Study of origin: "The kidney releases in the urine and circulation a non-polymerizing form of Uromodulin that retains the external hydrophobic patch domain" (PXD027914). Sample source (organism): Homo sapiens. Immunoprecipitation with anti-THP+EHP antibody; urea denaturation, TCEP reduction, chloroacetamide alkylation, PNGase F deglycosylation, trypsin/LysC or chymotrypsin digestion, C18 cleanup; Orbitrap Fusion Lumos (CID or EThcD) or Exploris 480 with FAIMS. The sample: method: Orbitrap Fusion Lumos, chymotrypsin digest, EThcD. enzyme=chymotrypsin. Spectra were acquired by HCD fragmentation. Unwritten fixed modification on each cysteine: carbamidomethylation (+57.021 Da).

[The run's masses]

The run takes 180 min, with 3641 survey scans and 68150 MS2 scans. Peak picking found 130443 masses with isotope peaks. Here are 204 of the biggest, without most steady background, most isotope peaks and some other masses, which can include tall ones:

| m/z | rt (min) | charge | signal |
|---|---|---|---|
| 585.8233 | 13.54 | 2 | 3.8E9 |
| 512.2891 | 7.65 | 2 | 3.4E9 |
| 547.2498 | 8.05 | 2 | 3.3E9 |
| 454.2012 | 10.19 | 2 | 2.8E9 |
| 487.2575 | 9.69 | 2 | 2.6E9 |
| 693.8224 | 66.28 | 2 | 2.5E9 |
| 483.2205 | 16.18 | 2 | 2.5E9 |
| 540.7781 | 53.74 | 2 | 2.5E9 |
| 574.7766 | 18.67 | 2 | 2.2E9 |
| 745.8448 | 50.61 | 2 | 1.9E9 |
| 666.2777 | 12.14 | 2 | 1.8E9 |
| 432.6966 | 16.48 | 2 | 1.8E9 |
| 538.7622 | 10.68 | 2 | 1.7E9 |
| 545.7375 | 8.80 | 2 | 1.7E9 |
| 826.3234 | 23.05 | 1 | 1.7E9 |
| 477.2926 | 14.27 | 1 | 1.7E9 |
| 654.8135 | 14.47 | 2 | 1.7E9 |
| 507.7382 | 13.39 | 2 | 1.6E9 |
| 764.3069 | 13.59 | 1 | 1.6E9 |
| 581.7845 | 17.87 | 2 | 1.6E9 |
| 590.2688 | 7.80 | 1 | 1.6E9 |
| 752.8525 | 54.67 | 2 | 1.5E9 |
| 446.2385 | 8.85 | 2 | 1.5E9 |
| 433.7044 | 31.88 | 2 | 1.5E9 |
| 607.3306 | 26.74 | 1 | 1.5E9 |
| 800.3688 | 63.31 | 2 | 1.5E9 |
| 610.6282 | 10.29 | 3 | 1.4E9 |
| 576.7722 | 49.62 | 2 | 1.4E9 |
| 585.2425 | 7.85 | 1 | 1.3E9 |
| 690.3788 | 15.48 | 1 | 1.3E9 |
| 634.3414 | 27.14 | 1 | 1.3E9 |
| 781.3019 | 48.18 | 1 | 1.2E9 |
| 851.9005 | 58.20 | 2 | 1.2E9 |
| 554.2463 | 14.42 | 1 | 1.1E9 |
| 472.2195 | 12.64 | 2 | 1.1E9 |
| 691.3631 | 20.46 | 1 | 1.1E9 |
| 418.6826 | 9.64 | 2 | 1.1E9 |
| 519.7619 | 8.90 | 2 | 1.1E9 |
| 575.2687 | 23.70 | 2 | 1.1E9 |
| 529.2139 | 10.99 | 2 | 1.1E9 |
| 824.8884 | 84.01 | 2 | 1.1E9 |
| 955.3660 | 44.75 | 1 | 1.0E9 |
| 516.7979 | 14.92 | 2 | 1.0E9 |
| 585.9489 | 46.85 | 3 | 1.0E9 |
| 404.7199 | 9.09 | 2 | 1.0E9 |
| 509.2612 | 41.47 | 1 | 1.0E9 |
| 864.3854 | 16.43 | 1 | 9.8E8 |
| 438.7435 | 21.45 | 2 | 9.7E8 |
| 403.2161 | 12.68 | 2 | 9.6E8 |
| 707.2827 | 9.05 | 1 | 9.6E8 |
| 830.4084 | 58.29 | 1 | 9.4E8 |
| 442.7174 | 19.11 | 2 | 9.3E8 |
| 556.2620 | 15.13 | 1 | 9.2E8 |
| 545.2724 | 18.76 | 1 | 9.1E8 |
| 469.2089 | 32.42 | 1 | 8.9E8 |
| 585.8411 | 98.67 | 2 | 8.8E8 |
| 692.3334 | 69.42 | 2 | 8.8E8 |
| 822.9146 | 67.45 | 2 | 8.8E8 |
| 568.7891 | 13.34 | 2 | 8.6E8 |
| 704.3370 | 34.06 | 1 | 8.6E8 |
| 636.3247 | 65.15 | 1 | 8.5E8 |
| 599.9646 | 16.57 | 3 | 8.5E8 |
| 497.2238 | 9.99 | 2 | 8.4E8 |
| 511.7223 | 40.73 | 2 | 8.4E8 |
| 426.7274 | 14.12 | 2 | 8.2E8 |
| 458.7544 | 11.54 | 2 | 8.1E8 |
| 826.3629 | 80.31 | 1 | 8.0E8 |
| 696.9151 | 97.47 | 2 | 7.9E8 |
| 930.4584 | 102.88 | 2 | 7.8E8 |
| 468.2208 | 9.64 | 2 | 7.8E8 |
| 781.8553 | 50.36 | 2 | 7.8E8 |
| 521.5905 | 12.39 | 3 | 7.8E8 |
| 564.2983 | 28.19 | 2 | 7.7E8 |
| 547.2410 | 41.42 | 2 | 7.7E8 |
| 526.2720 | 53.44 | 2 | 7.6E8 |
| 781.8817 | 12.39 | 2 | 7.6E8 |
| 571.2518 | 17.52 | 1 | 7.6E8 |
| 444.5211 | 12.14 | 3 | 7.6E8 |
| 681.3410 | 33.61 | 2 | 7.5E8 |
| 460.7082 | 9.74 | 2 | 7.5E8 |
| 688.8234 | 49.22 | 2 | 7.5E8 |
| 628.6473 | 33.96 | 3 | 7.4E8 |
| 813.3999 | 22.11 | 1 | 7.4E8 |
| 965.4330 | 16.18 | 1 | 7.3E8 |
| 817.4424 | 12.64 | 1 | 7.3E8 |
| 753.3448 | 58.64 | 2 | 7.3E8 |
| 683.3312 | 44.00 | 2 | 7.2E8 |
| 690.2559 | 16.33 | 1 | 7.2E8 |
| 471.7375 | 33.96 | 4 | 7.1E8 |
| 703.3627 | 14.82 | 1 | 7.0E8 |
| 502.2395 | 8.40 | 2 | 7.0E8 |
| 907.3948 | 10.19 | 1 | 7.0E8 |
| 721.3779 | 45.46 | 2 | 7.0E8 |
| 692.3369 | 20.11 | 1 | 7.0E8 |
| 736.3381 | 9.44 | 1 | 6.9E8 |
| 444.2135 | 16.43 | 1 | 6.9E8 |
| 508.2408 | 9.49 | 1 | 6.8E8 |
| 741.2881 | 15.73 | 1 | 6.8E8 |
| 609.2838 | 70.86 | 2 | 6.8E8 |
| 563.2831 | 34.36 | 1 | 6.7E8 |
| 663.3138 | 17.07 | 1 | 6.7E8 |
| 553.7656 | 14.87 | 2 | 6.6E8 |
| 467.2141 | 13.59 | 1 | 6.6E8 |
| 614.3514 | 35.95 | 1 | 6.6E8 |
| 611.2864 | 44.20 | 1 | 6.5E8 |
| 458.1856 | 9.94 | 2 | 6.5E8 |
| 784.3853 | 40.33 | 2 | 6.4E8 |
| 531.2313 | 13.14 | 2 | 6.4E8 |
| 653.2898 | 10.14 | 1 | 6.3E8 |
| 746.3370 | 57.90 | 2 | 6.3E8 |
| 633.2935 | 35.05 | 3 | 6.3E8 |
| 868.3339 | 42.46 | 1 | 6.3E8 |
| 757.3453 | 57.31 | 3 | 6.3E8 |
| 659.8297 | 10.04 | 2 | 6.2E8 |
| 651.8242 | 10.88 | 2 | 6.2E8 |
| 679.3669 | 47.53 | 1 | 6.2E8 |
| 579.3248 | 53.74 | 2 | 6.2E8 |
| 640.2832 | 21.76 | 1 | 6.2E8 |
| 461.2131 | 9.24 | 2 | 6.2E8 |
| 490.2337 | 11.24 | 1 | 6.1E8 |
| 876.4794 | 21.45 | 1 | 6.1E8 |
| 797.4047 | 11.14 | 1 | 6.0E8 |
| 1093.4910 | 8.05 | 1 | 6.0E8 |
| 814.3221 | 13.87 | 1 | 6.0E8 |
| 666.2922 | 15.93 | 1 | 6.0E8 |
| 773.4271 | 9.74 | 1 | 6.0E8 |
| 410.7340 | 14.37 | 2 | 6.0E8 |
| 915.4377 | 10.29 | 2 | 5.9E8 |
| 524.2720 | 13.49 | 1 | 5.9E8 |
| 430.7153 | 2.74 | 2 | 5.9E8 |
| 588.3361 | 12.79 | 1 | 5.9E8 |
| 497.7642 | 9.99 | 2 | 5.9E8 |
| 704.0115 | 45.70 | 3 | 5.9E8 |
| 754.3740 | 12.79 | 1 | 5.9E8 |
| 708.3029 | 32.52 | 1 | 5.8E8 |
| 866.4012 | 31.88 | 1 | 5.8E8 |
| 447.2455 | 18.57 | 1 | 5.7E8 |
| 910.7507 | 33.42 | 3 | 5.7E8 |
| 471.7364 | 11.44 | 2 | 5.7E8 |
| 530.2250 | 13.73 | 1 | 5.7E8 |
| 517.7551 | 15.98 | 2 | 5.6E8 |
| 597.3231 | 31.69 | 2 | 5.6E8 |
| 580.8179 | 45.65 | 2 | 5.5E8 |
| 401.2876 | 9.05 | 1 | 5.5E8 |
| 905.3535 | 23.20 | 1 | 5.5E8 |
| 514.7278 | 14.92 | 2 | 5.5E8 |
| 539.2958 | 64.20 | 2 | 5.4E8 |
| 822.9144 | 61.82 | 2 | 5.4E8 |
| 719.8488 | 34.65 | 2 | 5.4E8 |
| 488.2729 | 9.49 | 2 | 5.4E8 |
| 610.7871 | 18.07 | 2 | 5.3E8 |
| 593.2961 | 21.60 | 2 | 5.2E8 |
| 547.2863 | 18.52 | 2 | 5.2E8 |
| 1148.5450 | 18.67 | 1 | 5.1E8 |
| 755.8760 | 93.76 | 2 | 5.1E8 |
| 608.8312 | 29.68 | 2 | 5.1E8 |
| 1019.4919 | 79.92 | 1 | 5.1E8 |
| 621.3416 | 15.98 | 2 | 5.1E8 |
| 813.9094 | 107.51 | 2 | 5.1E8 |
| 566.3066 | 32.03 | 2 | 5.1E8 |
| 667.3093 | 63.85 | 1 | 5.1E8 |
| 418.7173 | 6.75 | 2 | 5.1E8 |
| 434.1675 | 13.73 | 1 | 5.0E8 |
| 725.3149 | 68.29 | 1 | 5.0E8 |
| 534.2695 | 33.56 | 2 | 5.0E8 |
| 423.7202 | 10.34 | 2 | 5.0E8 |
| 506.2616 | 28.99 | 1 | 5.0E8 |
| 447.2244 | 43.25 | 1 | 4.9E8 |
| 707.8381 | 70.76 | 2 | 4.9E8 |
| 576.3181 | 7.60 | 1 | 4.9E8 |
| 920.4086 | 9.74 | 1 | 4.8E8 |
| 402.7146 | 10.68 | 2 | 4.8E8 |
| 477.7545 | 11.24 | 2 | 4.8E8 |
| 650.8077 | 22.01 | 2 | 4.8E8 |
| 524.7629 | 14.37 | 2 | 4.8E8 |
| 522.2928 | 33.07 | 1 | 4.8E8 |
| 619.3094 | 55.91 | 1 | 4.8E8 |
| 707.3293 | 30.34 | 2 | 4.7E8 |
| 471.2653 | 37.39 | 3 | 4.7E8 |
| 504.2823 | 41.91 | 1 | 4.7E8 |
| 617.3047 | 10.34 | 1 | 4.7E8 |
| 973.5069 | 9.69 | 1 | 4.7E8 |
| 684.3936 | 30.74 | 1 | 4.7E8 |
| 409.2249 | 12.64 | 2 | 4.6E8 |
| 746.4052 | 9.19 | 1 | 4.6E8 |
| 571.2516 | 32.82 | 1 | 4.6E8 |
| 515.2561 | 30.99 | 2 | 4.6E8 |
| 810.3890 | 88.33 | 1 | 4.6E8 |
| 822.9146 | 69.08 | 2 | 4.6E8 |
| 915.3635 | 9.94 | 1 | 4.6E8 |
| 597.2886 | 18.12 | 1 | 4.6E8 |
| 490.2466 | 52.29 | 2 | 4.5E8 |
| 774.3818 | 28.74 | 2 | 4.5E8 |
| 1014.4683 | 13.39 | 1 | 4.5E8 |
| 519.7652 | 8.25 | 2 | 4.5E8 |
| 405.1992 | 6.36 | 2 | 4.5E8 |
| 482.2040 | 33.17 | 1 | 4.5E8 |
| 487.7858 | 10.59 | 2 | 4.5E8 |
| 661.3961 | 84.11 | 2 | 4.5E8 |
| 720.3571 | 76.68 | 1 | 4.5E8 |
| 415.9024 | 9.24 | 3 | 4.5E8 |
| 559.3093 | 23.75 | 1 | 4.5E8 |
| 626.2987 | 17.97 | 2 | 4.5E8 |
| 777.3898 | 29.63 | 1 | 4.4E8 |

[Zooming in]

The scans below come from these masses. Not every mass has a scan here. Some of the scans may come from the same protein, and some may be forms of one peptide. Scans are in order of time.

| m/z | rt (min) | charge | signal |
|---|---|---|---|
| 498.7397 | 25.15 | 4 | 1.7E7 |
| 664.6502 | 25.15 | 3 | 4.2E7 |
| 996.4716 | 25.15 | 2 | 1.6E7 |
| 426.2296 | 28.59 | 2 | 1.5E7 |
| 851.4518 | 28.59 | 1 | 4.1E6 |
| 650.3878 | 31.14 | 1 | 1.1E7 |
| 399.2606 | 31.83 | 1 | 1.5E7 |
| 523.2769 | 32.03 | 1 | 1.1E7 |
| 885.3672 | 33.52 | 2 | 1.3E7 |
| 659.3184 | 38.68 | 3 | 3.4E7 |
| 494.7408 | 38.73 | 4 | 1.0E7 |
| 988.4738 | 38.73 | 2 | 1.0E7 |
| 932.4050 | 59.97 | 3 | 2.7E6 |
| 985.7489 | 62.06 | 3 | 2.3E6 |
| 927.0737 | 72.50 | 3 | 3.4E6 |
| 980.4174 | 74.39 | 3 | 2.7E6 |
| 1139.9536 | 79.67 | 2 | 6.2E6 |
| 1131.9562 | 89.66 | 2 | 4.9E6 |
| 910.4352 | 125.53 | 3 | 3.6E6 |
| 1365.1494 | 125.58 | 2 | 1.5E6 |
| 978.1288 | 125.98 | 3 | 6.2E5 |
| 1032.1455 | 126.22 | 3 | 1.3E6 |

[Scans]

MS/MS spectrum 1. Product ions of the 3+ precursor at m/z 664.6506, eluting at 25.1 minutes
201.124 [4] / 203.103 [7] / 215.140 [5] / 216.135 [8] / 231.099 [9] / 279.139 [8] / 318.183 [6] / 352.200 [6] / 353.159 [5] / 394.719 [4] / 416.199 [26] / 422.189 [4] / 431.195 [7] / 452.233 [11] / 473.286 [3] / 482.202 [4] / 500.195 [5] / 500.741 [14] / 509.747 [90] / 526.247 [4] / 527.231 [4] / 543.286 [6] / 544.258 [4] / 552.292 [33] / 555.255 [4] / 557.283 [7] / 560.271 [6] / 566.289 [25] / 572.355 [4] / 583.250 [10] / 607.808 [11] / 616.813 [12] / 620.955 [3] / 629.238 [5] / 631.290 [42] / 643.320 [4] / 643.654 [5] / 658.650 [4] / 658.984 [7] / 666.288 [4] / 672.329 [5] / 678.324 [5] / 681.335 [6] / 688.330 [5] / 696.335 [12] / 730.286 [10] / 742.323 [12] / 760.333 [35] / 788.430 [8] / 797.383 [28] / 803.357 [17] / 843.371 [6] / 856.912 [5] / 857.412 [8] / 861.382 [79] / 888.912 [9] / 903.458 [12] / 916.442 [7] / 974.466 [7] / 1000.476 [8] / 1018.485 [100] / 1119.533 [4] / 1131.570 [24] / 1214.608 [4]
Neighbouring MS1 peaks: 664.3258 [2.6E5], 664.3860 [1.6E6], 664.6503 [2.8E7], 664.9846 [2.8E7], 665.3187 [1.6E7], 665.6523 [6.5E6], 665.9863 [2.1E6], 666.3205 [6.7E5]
Explained peaks:
TE-CO internal: 203.103
y2-CH4SO: 215.140
b2: 216.135
TE internal: 231.099
y2: 279.139
y3-CH4SO: 352.200
SQH internal: 353.159
b7^2+: 394.719
y3: 416.199
y7-H2O^2+: 422.189
y7^2+: 431.195
b8^2+: 452.233
b4: 473.286
ESQH internal: 482.202
SQHM[+15.9949] internal: 500.195
b9-H2O^2+: 500.741
b9^2+: 509.747
y4-H2O: 526.247
y4-NH3: 527.231
y4: 544.258
b10-H2O^2+: 557.283
b10^2+: 566.289
b5: 572.355
b11-H2O^2+: 607.808
b11^2+: 616.813
y5: 631.290
p-CH4SO^3+: 643.320
p-CH4SO^3+ isotope: 643.654
p-H2O^3+: 658.650
p-NH3^3+: 658.984
b12-H2O^2+: 672.329
b12^2+: 681.335
y6-CH4SO: 696.335
y6-H2O: 742.323
y6: 760.333
b7: 788.430
y7-CH4SO: 797.383
y7-H2O: 843.371
y15-CH4SO^2+: 856.912
b15^2+: 857.412
y7: 861.382
y15^2+: 888.912
b8: 903.458
y8: 974.466
b9-H2O: 1000.476
b9: 1018.485
b10: 1131.570
b11-H2O: 1214.608
Call: SKTRVSEDN[+0.9840]ITESQHM[+15.9949]L, 99%
From: Pro-epidermal growth factor (EGF, P01133)

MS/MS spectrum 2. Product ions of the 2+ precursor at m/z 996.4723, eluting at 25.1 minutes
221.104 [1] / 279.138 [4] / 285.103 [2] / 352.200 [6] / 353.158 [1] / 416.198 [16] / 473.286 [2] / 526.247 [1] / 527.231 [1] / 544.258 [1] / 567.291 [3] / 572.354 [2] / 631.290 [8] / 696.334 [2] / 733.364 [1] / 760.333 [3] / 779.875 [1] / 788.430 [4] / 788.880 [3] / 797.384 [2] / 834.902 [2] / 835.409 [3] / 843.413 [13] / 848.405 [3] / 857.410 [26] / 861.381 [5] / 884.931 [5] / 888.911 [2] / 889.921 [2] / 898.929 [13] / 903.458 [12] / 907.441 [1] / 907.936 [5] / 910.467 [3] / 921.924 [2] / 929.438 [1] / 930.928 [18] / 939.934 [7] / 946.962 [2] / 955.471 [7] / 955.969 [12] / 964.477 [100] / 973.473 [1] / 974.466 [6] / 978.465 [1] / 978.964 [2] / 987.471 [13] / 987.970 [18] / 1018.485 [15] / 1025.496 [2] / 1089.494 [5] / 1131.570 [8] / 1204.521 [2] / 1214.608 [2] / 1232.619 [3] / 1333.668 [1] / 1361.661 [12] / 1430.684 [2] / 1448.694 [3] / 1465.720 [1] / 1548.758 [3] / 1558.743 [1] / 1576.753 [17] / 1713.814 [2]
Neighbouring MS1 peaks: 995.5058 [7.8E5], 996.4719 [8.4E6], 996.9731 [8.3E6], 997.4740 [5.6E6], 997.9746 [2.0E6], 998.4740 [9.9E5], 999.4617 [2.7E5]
Same neutral mass as scan 1, at another charge and at about the same time. Recurring here: scan 1's y2, y3, y4, y5, y6, y7, y8 and y15^2+.
Explained peaks:
y2: 279.138
HM[+15.9949] internal: 285.103
y3-CH4SO: 352.200
SQH internal: 353.158
y3: 416.198
b4: 473.286
y4-H2O: 526.247
y4-NH3: 527.231
y4: 544.258
y5-CH4SO: 567.291
b5: 572.354
y5: 631.290
y6-CH4SO: 696.334
y6: 760.333
b14-H2O^2+: 779.875
b7: 788.430
b14^2+: 788.880
y7-CH4SO: 797.384
b15-H2O^2+: 848.405
b15^2+: 857.410
y7: 861.381
y15^2+: 888.911
b8: 903.458
y8-CH4SO: 910.467
b16-H2O^2+: 921.924
b16^2+: 930.928
p-CH4SO^2+: 964.477
y8: 974.466
p-H2O^2+: 987.471
p-NH3^2+: 987.970
b9: 1018.485
y9-CH4SO: 1025.496
y9: 1089.494
b10: 1131.570
y10: 1204.521
b11-H2O: 1214.608
b11: 1232.619
a12: 1333.668
b12: 1361.661
b13-H2O: 1430.684
b13: 1448.694
a14: 1548.758
b14-H2O: 1558.743
b14: 1576.753
b15: 1713.814
Call: SKTRVSEDN[+0.9840]ITESQHM[+15.9949]L, 99%
From: Pro-epidermal growth factor (EGF, P01133)

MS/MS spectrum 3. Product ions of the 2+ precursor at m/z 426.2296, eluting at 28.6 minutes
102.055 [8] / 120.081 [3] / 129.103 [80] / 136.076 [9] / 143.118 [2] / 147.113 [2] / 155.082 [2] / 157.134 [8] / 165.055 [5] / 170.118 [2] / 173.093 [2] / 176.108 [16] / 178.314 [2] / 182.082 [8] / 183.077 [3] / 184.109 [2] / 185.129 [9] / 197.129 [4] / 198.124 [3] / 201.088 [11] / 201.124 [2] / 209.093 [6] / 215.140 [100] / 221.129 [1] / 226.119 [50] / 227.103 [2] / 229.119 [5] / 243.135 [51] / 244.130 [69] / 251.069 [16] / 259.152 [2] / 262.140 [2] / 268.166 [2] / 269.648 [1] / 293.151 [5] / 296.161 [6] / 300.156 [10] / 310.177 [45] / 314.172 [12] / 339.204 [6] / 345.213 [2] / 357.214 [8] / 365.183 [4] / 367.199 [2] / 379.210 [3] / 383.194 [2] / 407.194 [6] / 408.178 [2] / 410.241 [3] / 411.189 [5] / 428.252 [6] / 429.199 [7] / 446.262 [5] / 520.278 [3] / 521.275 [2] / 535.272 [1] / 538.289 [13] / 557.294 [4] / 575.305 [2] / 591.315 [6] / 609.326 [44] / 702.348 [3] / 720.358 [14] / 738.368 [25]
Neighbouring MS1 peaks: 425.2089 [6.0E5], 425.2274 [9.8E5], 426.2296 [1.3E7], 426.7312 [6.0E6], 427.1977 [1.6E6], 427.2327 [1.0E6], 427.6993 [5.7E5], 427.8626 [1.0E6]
Explained peaks:
imm E: 102.055
imm Y: 136.076
AL-CO internal: 157.134
EA-CO internal: 173.093
y1: 182.082
EA-H2O internal: 183.077
AL internal: 185.129
EA internal: 201.088
LD-CO internal: 201.124
a2: 215.140
LD internal: 229.119
b2: 243.135
DK internal: 244.130
y4^2+: 269.648
y2-NH3: 293.151
b3-H2O: 296.161
ALD internal: 300.156
y2: 310.177
b3: 314.172
LDK internal: 357.214
y3-H2O: 407.194
y3-NH3: 408.178
ALDK internal: 428.252
EALD internal: 429.199
y4-H2O: 520.278
y4: 538.289
y5-H2O: 591.315
y5: 609.326
y6-H2O: 720.358
y6: 738.368
Call: IEALDKY, 99%
From: Pro-epidermal growth factor (EGF, P01133)

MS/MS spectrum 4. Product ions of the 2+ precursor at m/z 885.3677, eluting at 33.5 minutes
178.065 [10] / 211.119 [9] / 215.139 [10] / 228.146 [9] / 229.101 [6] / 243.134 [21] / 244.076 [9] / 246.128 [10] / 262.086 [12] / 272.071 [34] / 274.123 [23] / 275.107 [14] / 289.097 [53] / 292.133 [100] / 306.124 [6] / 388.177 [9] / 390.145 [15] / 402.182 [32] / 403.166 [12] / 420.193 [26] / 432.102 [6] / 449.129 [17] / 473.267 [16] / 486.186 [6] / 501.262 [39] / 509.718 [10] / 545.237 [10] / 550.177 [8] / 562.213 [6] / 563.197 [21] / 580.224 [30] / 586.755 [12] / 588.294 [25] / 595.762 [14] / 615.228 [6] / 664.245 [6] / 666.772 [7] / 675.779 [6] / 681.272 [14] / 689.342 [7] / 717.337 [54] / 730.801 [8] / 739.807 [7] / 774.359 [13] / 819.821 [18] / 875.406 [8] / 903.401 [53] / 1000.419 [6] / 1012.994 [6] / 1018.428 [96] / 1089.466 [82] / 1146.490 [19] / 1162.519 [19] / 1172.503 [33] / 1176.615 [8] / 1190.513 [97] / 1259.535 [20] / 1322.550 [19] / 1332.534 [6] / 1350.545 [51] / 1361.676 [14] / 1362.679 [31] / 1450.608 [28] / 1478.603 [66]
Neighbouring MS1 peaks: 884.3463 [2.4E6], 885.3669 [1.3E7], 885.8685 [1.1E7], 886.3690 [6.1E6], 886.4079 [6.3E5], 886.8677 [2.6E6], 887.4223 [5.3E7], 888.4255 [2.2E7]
Explained peaks:
b2-NH3: 211.119
b2: 228.146
TC-H2O internal: 244.076
TC internal: 262.086
y2-H2O: 274.123
CQ internal: 289.097
y2: 292.133
b3: 388.177
TCQ internal: 390.145
y3-H2O: 402.182
y3-NH3: 403.166
y3: 420.193
CQC internal: 449.129
a4: 473.267
b4: 501.262
b9^2+: 509.718
b10^2+: 545.237
TCQC internal: 550.177
y4-H2O: 562.213
y4-NH3: 563.197
y4: 580.224
b11-H2O^2+: 586.755
b5: 588.294
b11^2+: 595.762
y5-NH3: 664.245
b12-H2O^2+: 666.772
b12^2+: 675.779
y5: 681.272
a6: 689.342
b6: 717.337
b13-H2O^2+: 730.801
b13^2+: 739.807
b7: 774.359
b14^2+: 819.821
a8: 875.406
b8: 903.401
b9-H2O: 1000.419
b9: 1018.428
b10: 1089.466
a11: 1162.519
b11-H2O: 1172.503
b11: 1190.513
a12: 1322.550
b12-H2O: 1332.534
b12: 1350.545
a13: 1450.608
b13: 1478.603
Call: ARCISEGEDATCQCL, 99%
From: Pro-epidermal growth factor (EGF, P01133)

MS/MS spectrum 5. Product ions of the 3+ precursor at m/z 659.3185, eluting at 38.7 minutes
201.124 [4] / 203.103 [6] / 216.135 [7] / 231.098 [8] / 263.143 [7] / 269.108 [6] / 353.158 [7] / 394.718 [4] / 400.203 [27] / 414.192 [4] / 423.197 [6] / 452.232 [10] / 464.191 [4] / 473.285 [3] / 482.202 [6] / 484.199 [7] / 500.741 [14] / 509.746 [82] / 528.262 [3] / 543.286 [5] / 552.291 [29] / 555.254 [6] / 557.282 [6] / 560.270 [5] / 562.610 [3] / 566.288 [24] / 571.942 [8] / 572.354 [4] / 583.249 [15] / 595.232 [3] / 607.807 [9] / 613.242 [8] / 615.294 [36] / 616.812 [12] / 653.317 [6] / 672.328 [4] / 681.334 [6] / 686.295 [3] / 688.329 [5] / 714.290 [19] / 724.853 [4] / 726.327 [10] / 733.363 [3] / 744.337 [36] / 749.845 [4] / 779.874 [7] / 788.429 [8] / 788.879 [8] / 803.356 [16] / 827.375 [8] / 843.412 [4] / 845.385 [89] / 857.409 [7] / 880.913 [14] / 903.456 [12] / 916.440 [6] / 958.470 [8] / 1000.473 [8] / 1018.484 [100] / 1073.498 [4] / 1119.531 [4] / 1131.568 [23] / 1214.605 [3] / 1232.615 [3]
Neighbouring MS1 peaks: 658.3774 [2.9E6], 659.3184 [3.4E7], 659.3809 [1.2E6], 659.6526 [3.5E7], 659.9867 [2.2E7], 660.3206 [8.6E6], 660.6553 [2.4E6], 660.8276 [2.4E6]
Against scan 1, the neutral mass is about 16.00 Da lighter. Shared peaks include scan 1's b8^2+, b9, b9^2+, b10, b10^2+, b11^2+, b12^2+ and b15^2+. Shifted by that mass: scan 1's y2 to 263.143, y3 to 400.203, y4 to 528.262, y5 to 615.294, y6 to 744.337.
Explained peaks:
TE-CO internal: 203.103
b2: 216.135
TE internal: 231.098
y2: 263.143
HM internal: 269.108
SQH internal: 353.158
b7^2+: 394.718
y3: 400.203
y7-H2O^2+: 414.192
y7^2+: 423.197
b8^2+: 452.232
b4: 473.285
ESQH internal: 482.202
SQHM internal: 484.199
b9-H2O^2+: 500.741
b9^2+: 509.746
y4: 528.262
b10-H2O^2+: 557.282
b10^2+: 566.288
b5: 572.354
b11-H2O^2+: 607.807
y5: 615.294
b11^2+: 616.812
p-H2O^3+: 653.317
b12-H2O^2+: 672.328
b12^2+: 681.334
b13^2+: 724.853
y6-H2O: 726.327
y6: 744.337
b14-H2O^2+: 779.874
b7: 788.429
b14^2+: 788.879
y7-H2O: 827.375
y7: 845.385
b15^2+: 857.409
y15^2+: 880.913
b8: 903.456
y8: 958.470
b9-H2O: 1000.473
b9: 1018.484
y9: 1073.498
b10: 1131.568
b11-H2O: 1214.605
b11: 1232.615
Call: SKTRVSEDN[+0.9840]ITESQHML, 99%
From: Pro-epidermal growth factor (EGF, P01133)

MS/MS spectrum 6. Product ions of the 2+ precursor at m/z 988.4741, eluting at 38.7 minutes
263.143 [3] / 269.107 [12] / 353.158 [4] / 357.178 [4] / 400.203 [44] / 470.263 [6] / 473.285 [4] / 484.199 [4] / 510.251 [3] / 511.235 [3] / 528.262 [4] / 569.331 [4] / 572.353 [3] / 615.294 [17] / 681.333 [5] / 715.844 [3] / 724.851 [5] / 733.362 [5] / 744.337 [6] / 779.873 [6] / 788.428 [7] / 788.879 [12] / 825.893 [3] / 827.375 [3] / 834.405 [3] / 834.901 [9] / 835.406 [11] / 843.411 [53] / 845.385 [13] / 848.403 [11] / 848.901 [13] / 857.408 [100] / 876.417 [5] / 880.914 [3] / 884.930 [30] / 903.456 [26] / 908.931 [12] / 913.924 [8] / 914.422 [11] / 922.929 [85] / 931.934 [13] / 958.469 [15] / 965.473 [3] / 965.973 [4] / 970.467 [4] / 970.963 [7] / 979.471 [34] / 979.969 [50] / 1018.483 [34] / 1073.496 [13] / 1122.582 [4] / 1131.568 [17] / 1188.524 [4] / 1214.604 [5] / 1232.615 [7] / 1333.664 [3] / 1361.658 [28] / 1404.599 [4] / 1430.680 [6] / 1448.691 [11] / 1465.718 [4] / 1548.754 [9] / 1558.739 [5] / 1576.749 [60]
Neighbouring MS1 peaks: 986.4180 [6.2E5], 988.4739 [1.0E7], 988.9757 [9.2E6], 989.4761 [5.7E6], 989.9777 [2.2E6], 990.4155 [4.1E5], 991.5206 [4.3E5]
Same neutral mass as scan 5, at another charge and at about the same time. The peaks in common include scan 5's y3, y4, y5, y6, y7, y8, y9 and y15^2+.
Explained peaks:
y2: 263.143
HM internal: 269.107
SQH internal: 353.158
y3: 400.203
b4: 473.285
SQHM internal: 484.199
y4-H2O: 510.251
y4-NH3: 511.235
y4: 528.262
b5: 572.353
y5: 615.294
b12^2+: 681.333
b13-H2O^2+: 715.844
b13^2+: 724.851
y6: 744.337
b14-H2O^2+: 779.873
b7: 788.428
b14^2+: 788.879
y7-H2O: 827.375
y7: 845.385
b15-H2O^2+: 848.403
b15-NH3^2+: 848.901
b15^2+: 857.408
y15^2+: 880.914
b8: 903.456
b16-H2O^2+: 913.924
b16-NH3^2+: 914.422
b16^2+: 922.929
y8: 958.469
p-H2O^2+: 979.471
p-NH3^2+: 979.969
b9: 1018.483
y9: 1073.496
b10: 1131.568
y10: 1188.524
b11-H2O: 1214.604
b11: 1232.615
a12: 1333.664
b12: 1361.658
y12: 1404.599
b13-H2O: 1430.680
b13: 1448.691
a14: 1548.754
b14-H2O: 1558.739
b14: 1576.749
Call: SKTRVSEDN[+0.9840]ITESQHML, 99%
From: Pro-epidermal growth factor (EGF, P01133)

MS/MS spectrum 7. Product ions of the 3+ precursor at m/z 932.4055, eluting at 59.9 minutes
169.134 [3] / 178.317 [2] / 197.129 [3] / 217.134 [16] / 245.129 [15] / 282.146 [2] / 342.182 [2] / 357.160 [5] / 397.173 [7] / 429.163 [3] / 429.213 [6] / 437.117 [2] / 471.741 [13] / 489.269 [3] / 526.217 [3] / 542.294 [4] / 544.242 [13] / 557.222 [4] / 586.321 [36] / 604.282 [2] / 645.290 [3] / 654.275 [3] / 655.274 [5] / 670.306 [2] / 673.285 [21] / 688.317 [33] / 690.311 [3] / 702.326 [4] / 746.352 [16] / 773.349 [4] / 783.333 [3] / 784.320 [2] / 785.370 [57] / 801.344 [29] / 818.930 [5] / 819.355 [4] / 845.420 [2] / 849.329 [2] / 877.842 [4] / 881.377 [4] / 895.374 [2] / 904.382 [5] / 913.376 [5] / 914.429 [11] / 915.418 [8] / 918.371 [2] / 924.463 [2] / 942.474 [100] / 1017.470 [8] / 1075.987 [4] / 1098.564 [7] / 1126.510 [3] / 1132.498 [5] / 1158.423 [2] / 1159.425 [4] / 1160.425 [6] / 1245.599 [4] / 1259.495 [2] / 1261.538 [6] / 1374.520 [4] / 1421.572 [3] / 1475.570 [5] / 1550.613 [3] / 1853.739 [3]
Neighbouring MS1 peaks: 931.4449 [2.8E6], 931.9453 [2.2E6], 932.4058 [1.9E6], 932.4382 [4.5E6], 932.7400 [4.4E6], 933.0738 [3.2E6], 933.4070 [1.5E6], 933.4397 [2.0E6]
Explained peaks:
VP-CO internal: 169.134
VP internal: 197.129
PVC internal: 357.160
b5: 429.213
CEM[+15.9949] internal: 437.117
y9^2+: 471.741
y5: 489.269
b6: 542.294
y6: 586.321
b7: 702.326
y7: 746.352
y8: 845.420
b15^2+: 849.329
b16^2+: 877.842
b9: 904.382
b17-H2O^2+: 918.371
y9-H2O: 924.463
y9: 942.474
b10: 1017.470
y11: 1098.564
b11: 1132.498
y12: 1245.599
b12: 1261.538
b13: 1421.572
b14: 1550.613
b17: 1853.739
Call: AGDGKLCSDIDECEM[+15.9949]GVPVCPPASSK, 99%
From: Pro-epidermal growth factor (EGF, P01133)

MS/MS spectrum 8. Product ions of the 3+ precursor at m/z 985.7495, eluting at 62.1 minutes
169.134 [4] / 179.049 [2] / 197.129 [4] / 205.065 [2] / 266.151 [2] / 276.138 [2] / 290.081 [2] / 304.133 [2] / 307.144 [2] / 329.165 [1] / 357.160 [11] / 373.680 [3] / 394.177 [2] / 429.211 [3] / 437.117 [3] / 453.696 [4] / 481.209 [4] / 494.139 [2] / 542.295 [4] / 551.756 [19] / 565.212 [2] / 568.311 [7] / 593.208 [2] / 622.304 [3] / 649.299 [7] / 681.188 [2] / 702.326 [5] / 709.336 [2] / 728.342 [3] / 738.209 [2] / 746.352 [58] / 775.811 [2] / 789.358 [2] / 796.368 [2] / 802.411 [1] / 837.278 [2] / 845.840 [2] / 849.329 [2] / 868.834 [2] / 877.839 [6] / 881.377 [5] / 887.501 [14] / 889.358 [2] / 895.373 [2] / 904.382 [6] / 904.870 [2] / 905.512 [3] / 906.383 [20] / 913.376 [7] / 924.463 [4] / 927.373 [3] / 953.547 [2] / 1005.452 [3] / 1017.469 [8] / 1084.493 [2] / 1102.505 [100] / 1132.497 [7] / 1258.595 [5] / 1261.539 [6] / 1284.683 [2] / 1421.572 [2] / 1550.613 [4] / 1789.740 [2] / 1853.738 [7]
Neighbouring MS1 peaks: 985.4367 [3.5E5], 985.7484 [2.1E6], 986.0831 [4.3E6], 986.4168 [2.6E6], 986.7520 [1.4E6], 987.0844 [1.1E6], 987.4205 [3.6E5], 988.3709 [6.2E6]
Compared with scan 7, this peptide measures about 160.03 Da heavier. The peaks in common include that scan's b10, b11, b12, b13, b14, b15^2+, b16^2+ and b17. Moved by the same mass: that scan's y5 to 649.299 (y6 here), y6 to 746.352 (y7 here), y7 to 906.383 (y8 here), y8 to 1005.452 (y9 here), y9 to 1102.505 (y10 here).
Explained peaks:
VP-CO internal: 169.134
y1: 179.049
VP internal: 197.129
M[+15.9949]G internal: 205.065
PPA internal: 266.151
EC internal: 290.081
M[+15.9949]GV internal: 304.133
y2: 307.144
PVC internal: 357.160
y7^2+: 373.680
y3: 394.177
b5: 429.211
CEM[+15.9949] internal: 437.117
y8^2+: 453.696
y4: 481.209
CEM[+15.9949]G internal: 494.139
b6: 542.295
y10^2+: 551.756
PPASSK internal: 568.311
PVCPPA internal: 622.304
y6: 649.299
b7: 702.326
y7-H2O: 728.342
y7: 746.352
b14^2+: 775.811
b8: 789.358
b15^2+: 849.329
b16-H2O^2+: 868.834
b16^2+: 877.839
y8-NH3: 889.358
b9: 904.382
y8: 906.383
b17^2+: 927.373
y9: 1005.452
b10: 1017.469
y10-H2O: 1084.493
y10: 1102.505
b11: 1132.497
y12: 1258.595
b12: 1261.539
b13: 1421.572
b14: 1550.613
b17-CH4SO: 1789.740
b17: 1853.738
Call: AGDGKLCSDIDECEM[+15.9949]GVPVCPPASSKC, 99%
From: Pro-epidermal growth factor (EGF, P01133)

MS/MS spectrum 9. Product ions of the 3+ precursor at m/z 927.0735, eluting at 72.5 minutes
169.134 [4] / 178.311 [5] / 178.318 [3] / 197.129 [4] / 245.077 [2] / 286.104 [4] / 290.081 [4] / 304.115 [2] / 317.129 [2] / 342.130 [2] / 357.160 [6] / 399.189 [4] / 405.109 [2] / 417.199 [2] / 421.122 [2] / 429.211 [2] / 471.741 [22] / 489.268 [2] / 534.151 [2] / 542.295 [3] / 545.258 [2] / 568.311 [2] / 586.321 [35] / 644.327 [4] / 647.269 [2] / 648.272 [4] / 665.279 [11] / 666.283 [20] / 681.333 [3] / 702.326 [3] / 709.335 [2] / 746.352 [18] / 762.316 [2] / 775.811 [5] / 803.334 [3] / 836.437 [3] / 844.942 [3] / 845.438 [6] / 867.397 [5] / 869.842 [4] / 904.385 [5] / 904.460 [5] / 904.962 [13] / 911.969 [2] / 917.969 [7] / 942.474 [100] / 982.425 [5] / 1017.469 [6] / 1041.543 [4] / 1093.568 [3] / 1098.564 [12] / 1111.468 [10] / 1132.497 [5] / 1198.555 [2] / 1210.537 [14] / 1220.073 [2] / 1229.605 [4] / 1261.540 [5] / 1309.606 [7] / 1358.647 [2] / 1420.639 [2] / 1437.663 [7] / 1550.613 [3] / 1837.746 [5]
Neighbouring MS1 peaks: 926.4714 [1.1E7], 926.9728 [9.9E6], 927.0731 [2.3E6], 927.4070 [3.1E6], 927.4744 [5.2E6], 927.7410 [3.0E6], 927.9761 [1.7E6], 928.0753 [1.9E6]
Relative to scan 7, this peptide measures about 16.00 Da lighter. Shared peaks include scan 7's b12, b14, y5, y6, y7, y9, y9^2+ and y11. Shifted by that mass, divided by the ion's charge: scan 7's b16^2+ to 869.842, b17 to 1837.746, y12 to 1229.605.
Explained peaks:
VP-CO internal: 169.134
VP internal: 197.129
DE internal: 245.077
EC internal: 290.081
PVC internal: 357.160
DEC internal: 405.109
CEM internal: 421.122
b5: 429.211
y9^2+: 471.741
y5: 489.268
DECE internal: 534.151
b6: 542.295
y6-H2O: 568.311
y6: 586.321
b7: 702.326
y7: 746.352
b14^2+: 775.811
b16^2+: 869.842
b9: 904.385
y9: 942.474
b10: 1017.469
y10: 1041.543
y11: 1098.564
b11: 1132.497
y12: 1229.605
b12: 1261.540
y13: 1358.647
b14: 1550.613
b17: 1837.746
Call: AGDGKLCSDIDECEMGVPVCPPASSK, 99%
From: Pro-epidermal growth factor (EGF, P01133)

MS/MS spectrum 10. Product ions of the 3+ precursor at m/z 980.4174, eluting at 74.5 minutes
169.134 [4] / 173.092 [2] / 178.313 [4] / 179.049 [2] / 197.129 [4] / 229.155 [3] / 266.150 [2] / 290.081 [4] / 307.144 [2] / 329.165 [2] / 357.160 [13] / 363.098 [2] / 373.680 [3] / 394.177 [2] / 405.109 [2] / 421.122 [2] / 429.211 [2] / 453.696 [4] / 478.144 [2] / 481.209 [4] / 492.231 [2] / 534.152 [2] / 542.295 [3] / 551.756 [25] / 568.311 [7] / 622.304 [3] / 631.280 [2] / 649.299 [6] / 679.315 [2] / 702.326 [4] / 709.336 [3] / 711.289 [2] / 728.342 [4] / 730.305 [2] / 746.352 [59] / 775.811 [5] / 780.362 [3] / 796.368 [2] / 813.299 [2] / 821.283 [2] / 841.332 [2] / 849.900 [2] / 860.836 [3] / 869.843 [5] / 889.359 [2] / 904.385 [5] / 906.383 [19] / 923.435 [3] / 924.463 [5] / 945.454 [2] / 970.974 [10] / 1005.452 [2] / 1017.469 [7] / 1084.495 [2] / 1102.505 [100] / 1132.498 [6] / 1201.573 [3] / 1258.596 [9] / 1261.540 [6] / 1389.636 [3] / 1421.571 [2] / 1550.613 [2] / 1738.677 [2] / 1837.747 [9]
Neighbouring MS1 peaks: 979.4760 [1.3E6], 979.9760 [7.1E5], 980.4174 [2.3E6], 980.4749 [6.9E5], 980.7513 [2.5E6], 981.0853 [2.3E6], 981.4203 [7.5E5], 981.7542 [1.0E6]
Compared with scan 8, this peptide measures about 16.00 Da lighter. Recurring here: that scan's y7, y7^2+, y8, y8^2+, y9, y10, y10^2+ and y12. Shifted by that mass, divided by the ion's charge: that scan's b15^2+ to 841.332, b16^2+ to 869.843, b17 to 1837.747.
Explained peaks:
VP-CO internal: 169.134
y1: 179.049
VP internal: 197.129
PPA internal: 266.150
EC internal: 290.081
y2: 307.144
PVC internal: 357.160
CSD internal: 363.098
y7^2+: 373.680
y3: 394.177
DEC internal: 405.109
CEM internal: 421.122
b5: 429.211
y8^2+: 453.696
CEMG internal: 478.144
y4: 481.209
DECE internal: 534.152
b6: 542.295
y10^2+: 551.756
PPASSK internal: 568.311
PVCPPA internal: 622.304
b12^2+: 631.280
y6: 649.299
b7: 702.326
b13^2+: 711.289
y7-H2O: 728.342
y7: 746.352
b14^2+: 775.811
b15^2+: 841.332
b16-H2O^2+: 860.836
b16^2+: 869.843
y8-NH3: 889.359
b9: 904.385
y8: 906.383
y9: 1005.452
b10: 1017.469
y10-H2O: 1084.495
y10: 1102.505
b11: 1132.498
y11: 1201.573
y12: 1258.596
b12: 1261.540
y13: 1389.636
b13: 1421.571
b14: 1550.613
b16: 1738.677
b17: 1837.747
Call: AGDGKLCSDIDECEMGVPVCPPASSKC, 99%
From: Pro-epidermal growth factor (EGF, P01133)

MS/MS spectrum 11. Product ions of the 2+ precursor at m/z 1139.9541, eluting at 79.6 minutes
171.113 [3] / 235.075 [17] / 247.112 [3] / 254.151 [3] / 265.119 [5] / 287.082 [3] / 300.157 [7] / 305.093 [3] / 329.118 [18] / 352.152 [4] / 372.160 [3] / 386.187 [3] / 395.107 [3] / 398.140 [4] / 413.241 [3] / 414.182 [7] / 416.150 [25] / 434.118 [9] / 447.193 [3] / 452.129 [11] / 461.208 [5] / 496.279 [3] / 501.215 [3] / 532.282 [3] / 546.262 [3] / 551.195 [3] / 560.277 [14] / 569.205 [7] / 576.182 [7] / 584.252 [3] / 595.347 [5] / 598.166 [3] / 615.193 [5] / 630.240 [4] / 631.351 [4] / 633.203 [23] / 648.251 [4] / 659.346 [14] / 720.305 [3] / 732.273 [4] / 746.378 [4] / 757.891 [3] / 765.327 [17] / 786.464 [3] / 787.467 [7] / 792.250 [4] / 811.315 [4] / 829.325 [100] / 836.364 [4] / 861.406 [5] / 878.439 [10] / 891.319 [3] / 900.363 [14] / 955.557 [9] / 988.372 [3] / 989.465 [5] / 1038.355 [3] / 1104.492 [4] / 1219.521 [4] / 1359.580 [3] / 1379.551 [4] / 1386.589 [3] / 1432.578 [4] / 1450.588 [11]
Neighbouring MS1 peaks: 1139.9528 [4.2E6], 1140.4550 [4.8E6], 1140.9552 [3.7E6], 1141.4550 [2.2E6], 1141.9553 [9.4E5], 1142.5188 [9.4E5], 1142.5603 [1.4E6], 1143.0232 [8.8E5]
Explained peaks:
b2: 171.113
SM[+15.9949] internal: 235.075
M[+15.9949]V internal: 247.112
PVG internal: 254.151
y2-CH4SO: 265.119
GCS-H2O internal: 287.082
b3: 300.157
GCS internal: 305.093
y2: 329.118
y3-CH4SO: 352.152
CSM[+15.9949] internal: 395.107
y3-H2O: 398.140
b4: 413.241
PVGC internal: 414.182
y3: 416.150
GCSM[+15.9949] internal: 452.129
AEIM[+15.9949] internal: 461.208
b5-CH4SO: 496.279
PVGCS internal: 501.215
a5: 532.282
b5: 560.277
y5-CH4SO: 569.205
y4: 576.182
b6-CH4SO: 595.347
y5-H2O: 615.193
a6: 631.351
y5: 633.203
PVGCSM[+15.9949] internal: 648.251
b6: 659.346
y6: 732.273
b7: 746.378
y7-CH4SO: 765.327
y7-H2O: 811.315
y7: 829.325
y8-CH4SO: 836.364
b8: 861.406
y8: 900.363
b9: 989.465
b10: 1104.492
b11: 1219.521
b12: 1379.551
b13-CH4SO: 1386.589
b13-H2O: 1432.578
b13: 1450.588
Call: VAEIM[+15.9949]VSDQDDCAPVGCSM[+15.9949]Y, 99%
From: Pro-epidermal growth factor (EGF, P01133)

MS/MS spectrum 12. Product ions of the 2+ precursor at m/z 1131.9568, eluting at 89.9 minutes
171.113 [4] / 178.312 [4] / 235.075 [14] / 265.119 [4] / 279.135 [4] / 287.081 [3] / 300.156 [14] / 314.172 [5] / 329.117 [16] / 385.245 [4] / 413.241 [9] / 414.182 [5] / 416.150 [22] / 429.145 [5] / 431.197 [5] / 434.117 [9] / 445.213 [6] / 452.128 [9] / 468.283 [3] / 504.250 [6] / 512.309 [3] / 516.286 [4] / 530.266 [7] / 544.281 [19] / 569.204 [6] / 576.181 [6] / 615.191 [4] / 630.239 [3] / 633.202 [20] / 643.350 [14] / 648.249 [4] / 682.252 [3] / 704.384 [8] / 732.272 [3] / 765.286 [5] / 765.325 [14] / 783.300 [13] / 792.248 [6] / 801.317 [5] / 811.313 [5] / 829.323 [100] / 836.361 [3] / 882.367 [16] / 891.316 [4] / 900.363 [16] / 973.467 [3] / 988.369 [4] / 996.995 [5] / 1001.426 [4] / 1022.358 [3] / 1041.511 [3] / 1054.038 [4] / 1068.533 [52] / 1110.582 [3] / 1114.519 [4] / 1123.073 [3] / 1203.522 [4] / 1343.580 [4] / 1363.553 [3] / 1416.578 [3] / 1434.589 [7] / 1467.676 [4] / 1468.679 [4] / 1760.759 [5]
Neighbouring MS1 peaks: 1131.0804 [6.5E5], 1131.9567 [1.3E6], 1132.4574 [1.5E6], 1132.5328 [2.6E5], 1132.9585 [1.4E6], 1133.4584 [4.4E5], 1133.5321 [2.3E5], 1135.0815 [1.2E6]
Against scan 11, the neutral mass is about 15.99 Da lighter. Shared peaks include scan 11's b4, y2, y3, y4, y5, y6, y7 and y8. Moved by the same mass: scan 11's b5 to 544.281, b6 to 643.350, b9 to 973.467, b11 to 1203.522, b12 to 1363.553.
Explained peaks:
b2: 171.113
SM[+15.9949] internal: 235.075
y2-CH4SO: 265.119
b3: 300.156
AEI internal: 314.172
y2: 329.117
a4: 385.245
b4: 413.241
PVGC internal: 414.182
y3: 416.150
AEIM internal: 445.213
GCSM[+15.9949] internal: 452.128
a5: 516.286
b5: 544.281
y5-CH4SO: 569.204
y4: 576.181
y5-H2O: 615.191
y5: 633.202
b6: 643.350
PVGCSM[+15.9949] internal: 648.249
y6: 732.272
y7-CH4SO: 765.325
y7-H2O: 811.313
y7: 829.323
y8-CH4SO: 836.361
y8: 900.363
b9: 973.467
b11: 1203.522
b12: 1363.553
b13-H2O: 1416.578
b13: 1434.589
Call: VAEIMVSDQDDCAPVGCSM[+15.9949]Y, 99%
From: Pro-epidermal growth factor (EGF, P01133)

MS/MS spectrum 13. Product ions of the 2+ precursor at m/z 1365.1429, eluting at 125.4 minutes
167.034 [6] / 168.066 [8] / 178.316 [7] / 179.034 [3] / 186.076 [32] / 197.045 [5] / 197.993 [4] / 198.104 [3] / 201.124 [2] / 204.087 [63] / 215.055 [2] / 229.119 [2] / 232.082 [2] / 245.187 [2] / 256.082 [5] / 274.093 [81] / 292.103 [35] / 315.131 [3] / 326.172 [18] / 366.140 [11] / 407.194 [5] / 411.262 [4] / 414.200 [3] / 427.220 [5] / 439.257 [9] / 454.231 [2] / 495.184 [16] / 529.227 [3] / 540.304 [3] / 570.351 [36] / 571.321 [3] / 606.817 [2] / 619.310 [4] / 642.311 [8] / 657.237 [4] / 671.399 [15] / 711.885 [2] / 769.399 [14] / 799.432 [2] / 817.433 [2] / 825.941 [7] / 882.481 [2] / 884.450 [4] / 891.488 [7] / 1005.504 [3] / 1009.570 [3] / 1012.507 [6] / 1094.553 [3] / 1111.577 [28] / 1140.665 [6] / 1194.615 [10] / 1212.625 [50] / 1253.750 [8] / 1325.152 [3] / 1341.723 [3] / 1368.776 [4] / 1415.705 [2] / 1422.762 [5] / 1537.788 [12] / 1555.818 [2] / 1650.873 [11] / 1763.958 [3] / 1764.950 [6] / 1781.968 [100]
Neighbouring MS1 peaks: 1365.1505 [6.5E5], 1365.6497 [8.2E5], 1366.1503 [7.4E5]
Explained peaks:
HexNAc-2H2O: 168.066
HexNAc-H2O: 186.076
VT internal: 201.124
HexNAc: 204.087
EV internal: 229.119
y2: 245.187
NeuAc-H2O: 274.093
NeuAc: 292.103
b4: 315.131
PLD internal: 326.172
HexHexNAc: 366.140
VTPL internal: 411.262
b5: 414.200
TPLD internal: 427.220
PLDI internal: 439.257
b6: 529.227
y5: 570.351
b12^2+: 606.817
b7: 642.311
HexHexNAcNeuAc: 657.237
y6: 671.399
b14^2+: 711.885
b15^2+: 769.399
b16-NH3^2+: 817.433
b16^2+: 825.941
b9: 884.450
Y0^2+: 891.488
b10: 1012.507
b11-NH3: 1094.553
b11: 1111.577
y10: 1140.665
b12-H2O: 1194.615
b12: 1212.625
y11: 1253.750
y12: 1368.776
b14: 1422.762
b15: 1537.788
b16: 1650.873
Y0: 1781.968
Call: AGGEVDLKNQVT[+947.3230]PLDIL, 90%
From: Pro-epidermal growth factor (EGF, P01133)

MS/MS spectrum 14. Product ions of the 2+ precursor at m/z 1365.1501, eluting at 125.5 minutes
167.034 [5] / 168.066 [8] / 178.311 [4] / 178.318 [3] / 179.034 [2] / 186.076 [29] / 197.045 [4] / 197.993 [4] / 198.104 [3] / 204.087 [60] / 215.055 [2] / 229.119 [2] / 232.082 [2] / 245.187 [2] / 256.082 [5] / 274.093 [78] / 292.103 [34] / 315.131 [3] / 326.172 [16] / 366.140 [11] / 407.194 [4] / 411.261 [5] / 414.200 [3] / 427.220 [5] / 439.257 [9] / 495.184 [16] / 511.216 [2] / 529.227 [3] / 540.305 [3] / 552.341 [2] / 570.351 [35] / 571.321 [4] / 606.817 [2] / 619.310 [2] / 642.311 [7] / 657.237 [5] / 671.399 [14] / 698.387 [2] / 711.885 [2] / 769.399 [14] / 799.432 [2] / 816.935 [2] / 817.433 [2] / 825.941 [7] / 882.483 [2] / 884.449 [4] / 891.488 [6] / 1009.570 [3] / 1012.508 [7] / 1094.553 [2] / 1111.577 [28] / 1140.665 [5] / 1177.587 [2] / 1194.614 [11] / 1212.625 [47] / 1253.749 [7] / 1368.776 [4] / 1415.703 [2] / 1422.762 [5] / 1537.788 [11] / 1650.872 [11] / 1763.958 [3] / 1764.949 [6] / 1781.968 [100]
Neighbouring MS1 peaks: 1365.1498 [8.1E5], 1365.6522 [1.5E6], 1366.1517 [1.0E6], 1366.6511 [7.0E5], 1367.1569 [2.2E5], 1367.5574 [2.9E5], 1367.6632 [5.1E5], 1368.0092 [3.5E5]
Explained peaks:
HexNAc-2H2O: 168.066
HexNAc-H2O: 186.076
HexNAc: 204.087
EV internal: 229.119
y2: 245.187
NeuAc-H2O: 274.093
NeuAc: 292.103
b4: 315.131
PLD internal: 326.172
HexHexNAc: 366.140
VTPL internal: 411.261
b5: 414.200
TPLD internal: 427.220
PLDI internal: 439.257
b6-H2O: 511.216
b6: 529.227
y5-H2O: 552.341
y5: 570.351
b12^2+: 606.817
b7: 642.311
HexHexNAcNeuAc: 657.237
y6: 671.399
b14^2+: 711.885
b15^2+: 769.399
b16-H2O^2+: 816.935
b16-NH3^2+: 817.433
b16^2+: 825.941
b9: 884.449
Y0^2+: 891.488
b10: 1012.508
b11-NH3: 1094.553
b11: 1111.577
y10: 1140.665
b12-H2O: 1194.614
b12: 1212.625
y11: 1253.749
y12: 1368.776
b14: 1422.762
b15: 1537.788
b16: 1650.872
Y0: 1781.968
Call: AGGEVDLKNQVT[+947.3230]PLDIL, 90%
From: Pro-epidermal growth factor (EGF, P01133)

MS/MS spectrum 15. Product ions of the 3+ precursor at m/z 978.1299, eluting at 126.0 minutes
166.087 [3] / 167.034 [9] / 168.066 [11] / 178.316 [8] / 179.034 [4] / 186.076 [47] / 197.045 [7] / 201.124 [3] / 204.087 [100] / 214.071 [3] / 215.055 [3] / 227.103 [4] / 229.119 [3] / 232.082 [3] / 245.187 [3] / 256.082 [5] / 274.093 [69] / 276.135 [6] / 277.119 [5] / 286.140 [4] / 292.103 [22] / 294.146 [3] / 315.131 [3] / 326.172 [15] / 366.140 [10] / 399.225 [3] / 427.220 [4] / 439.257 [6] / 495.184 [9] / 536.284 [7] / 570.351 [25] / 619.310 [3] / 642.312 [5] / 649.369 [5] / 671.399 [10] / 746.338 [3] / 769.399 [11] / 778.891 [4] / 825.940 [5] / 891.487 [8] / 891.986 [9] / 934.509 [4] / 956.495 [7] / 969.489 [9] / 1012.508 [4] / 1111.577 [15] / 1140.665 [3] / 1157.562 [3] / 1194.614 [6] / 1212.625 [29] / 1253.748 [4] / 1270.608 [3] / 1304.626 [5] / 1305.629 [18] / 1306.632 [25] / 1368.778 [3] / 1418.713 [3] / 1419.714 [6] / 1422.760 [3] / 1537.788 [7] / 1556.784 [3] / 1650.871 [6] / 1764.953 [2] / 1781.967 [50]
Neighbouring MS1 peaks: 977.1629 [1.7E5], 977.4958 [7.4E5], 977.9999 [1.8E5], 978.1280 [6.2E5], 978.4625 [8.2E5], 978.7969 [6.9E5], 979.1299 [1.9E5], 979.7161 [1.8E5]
Explained peaks:
HexNAc-2H2O: 168.066
HexNAc-H2O: 186.076
VT internal: 201.124
HexNAc: 204.087
EV internal: 229.119
y2: 245.187
NeuAc-H2O: 274.093
GEV internal: 286.140
NeuAc: 292.103
b4: 315.131
PLD internal: 326.172
HexHexNAc: 366.140
TPLD internal: 427.220
PLDI internal: 439.257
y5: 570.351
b7: 642.312
y6: 671.399
b15^2+: 769.399
b16^2+: 825.940
Y0^2+: 891.487
Y0^2+ isotope: 891.986
b10: 1012.508
b11: 1111.577
y10: 1140.665
b12-H2O: 1194.614
b12: 1212.625
y11: 1253.748
y12: 1368.778
b14: 1422.760
b15: 1537.788
b16: 1650.871
Y0: 1781.967
Call: AGGEVDLKNQVT[+1150.4024]PLDIL, 90%
From: Pro-epidermal growth factor (EGF, P01133)

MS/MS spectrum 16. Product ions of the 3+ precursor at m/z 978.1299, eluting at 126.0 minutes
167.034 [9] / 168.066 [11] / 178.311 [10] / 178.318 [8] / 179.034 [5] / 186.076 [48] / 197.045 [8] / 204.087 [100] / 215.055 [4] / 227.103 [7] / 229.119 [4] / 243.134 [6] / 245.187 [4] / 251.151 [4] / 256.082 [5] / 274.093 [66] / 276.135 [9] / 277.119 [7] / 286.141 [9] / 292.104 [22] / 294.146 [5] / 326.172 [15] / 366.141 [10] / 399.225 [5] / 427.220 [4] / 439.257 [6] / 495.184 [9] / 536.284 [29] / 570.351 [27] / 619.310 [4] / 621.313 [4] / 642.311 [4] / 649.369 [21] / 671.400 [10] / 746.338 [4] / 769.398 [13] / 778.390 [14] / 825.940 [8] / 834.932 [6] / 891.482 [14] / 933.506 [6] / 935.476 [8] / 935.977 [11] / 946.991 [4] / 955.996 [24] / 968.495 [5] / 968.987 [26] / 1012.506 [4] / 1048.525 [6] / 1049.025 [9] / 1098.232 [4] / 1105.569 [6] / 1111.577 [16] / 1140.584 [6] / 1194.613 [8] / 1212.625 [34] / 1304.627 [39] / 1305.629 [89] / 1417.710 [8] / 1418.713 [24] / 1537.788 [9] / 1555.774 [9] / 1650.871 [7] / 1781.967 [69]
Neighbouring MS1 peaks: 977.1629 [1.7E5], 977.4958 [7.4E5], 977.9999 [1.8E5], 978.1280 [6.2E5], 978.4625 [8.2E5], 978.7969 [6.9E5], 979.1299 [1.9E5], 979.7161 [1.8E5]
Explained peaks: no ion series assigned
Call: no peptide assigned

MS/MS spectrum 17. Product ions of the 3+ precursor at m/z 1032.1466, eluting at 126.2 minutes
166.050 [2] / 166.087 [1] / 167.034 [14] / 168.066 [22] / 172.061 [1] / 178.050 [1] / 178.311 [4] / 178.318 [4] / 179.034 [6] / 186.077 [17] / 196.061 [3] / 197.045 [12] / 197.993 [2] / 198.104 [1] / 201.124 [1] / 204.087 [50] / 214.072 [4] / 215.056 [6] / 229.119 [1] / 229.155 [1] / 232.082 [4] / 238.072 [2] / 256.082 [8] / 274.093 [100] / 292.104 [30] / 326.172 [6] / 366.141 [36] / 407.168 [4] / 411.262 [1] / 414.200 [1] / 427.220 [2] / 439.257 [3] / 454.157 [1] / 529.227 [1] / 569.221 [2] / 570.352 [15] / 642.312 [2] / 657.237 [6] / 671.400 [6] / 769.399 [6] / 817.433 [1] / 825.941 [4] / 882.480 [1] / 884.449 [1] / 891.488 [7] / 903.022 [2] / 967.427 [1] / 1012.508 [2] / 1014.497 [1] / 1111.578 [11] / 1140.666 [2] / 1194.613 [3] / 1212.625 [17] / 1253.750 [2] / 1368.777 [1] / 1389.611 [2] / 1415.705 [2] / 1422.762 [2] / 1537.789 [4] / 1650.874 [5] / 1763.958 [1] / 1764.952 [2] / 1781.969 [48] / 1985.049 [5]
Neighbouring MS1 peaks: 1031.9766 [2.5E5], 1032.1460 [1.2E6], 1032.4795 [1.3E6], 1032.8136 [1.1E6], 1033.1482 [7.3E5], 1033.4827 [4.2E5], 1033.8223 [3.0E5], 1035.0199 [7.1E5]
Explained peaks:
HexNAc-2H2O: 168.066
HexNAc-H2O: 186.077
VT internal: 201.124
HexNAc: 204.087
EV internal: 229.119
NeuAc-H2O: 274.093
NeuAc: 292.104
PLD internal: 326.172
HexHexNAc: 366.141
VTPL internal: 411.262
b5: 414.200
TPLD internal: 427.220
PLDI internal: 439.257
b6: 529.227
y5: 570.352
b7: 642.312
HexHexNAcNeuAc: 657.237
y6: 671.400
b15^2+: 769.399
b16-NH3^2+: 817.433
b16^2+: 825.941
b9: 884.449
Y0^2+: 891.488
b10: 1012.508
b11: 1111.578
y10: 1140.666
b12-H2O: 1194.613
b12: 1212.625
y11: 1253.750
y12: 1368.777
b14: 1422.762
b15: 1537.789
b16: 1650.874
Y0: 1781.969
Y1: 1985.049
Call: AGGEVDLKNQVT[+1312.4552]PLDIL, 90%
From: Pro-epidermal growth factor (EGF, P01133)

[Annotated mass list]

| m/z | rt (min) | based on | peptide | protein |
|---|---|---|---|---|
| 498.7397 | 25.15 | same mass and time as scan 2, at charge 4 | SKTRVSEDN[+0.9840]ITESQHM[+15.9949]L | EGF |
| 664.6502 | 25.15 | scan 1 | SKTRVSEDN[+0.9840]ITESQHM[+15.9949]L | EGF |
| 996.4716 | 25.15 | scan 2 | SKTRVSEDN[+0.9840]ITESQHM[+15.9949]L | EGF |
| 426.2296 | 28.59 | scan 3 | IEALDKY | EGF |
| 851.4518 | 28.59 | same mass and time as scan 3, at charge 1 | IEALDKY | EGF |
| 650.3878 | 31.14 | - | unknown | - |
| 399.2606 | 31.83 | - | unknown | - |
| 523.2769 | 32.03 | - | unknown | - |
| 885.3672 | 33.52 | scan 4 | ARCISEGEDATCQCL | EGF |
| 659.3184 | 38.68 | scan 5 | SKTRVSEDN[+0.9840]ITESQHML | EGF |
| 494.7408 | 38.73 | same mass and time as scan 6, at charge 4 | SKTRVSEDN[+0.9840]ITESQHML | EGF |
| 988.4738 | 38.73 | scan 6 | SKTRVSEDN[+0.9840]ITESQHML | EGF |
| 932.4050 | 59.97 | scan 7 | AGDGKLCSDIDECEM[+15.9949]GVPVCPPASSK | EGF |
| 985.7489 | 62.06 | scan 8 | AGDGKLCSDIDECEM[+15.9949]GVPVCPPASSKC | EGF |
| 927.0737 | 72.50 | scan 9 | AGDGKLCSDIDECEMGVPVCPPASSK | EGF |
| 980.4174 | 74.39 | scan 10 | AGDGKLCSDIDECEMGVPVCPPASSKC | EGF |
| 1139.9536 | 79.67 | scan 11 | VAEIM[+15.9949]VSDQDDCAPVGCSM[+15.9949]Y | EGF |
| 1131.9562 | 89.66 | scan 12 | VAEIMVSDQDDCAPVGCSM[+15.9949]Y | EGF |
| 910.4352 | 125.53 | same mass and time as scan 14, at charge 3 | AGGEVDLKNQVT[+947.3230]PLDIL | EGF |
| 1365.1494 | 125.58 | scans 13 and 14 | AGGEVDLKNQVT[+947.3230]PLDIL | EGF |
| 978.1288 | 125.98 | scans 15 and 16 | AGGEVDLKNQVT[+1150.4024]PLDIL | EGF |
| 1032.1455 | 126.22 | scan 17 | AGGEVDLKNQVT[+1312.4552]PLDIL | EGF |

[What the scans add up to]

- Scans 1, 2, 3, 4, 5, 6, 7, 8, 9, 10, 11, 12, 13, 14, 15 and 17: 7 peptides of Pro-epidermal growth factor (EGF, P01133). These scans cover residues 790-858, 862-888 and 993-999 of its 1207 residues.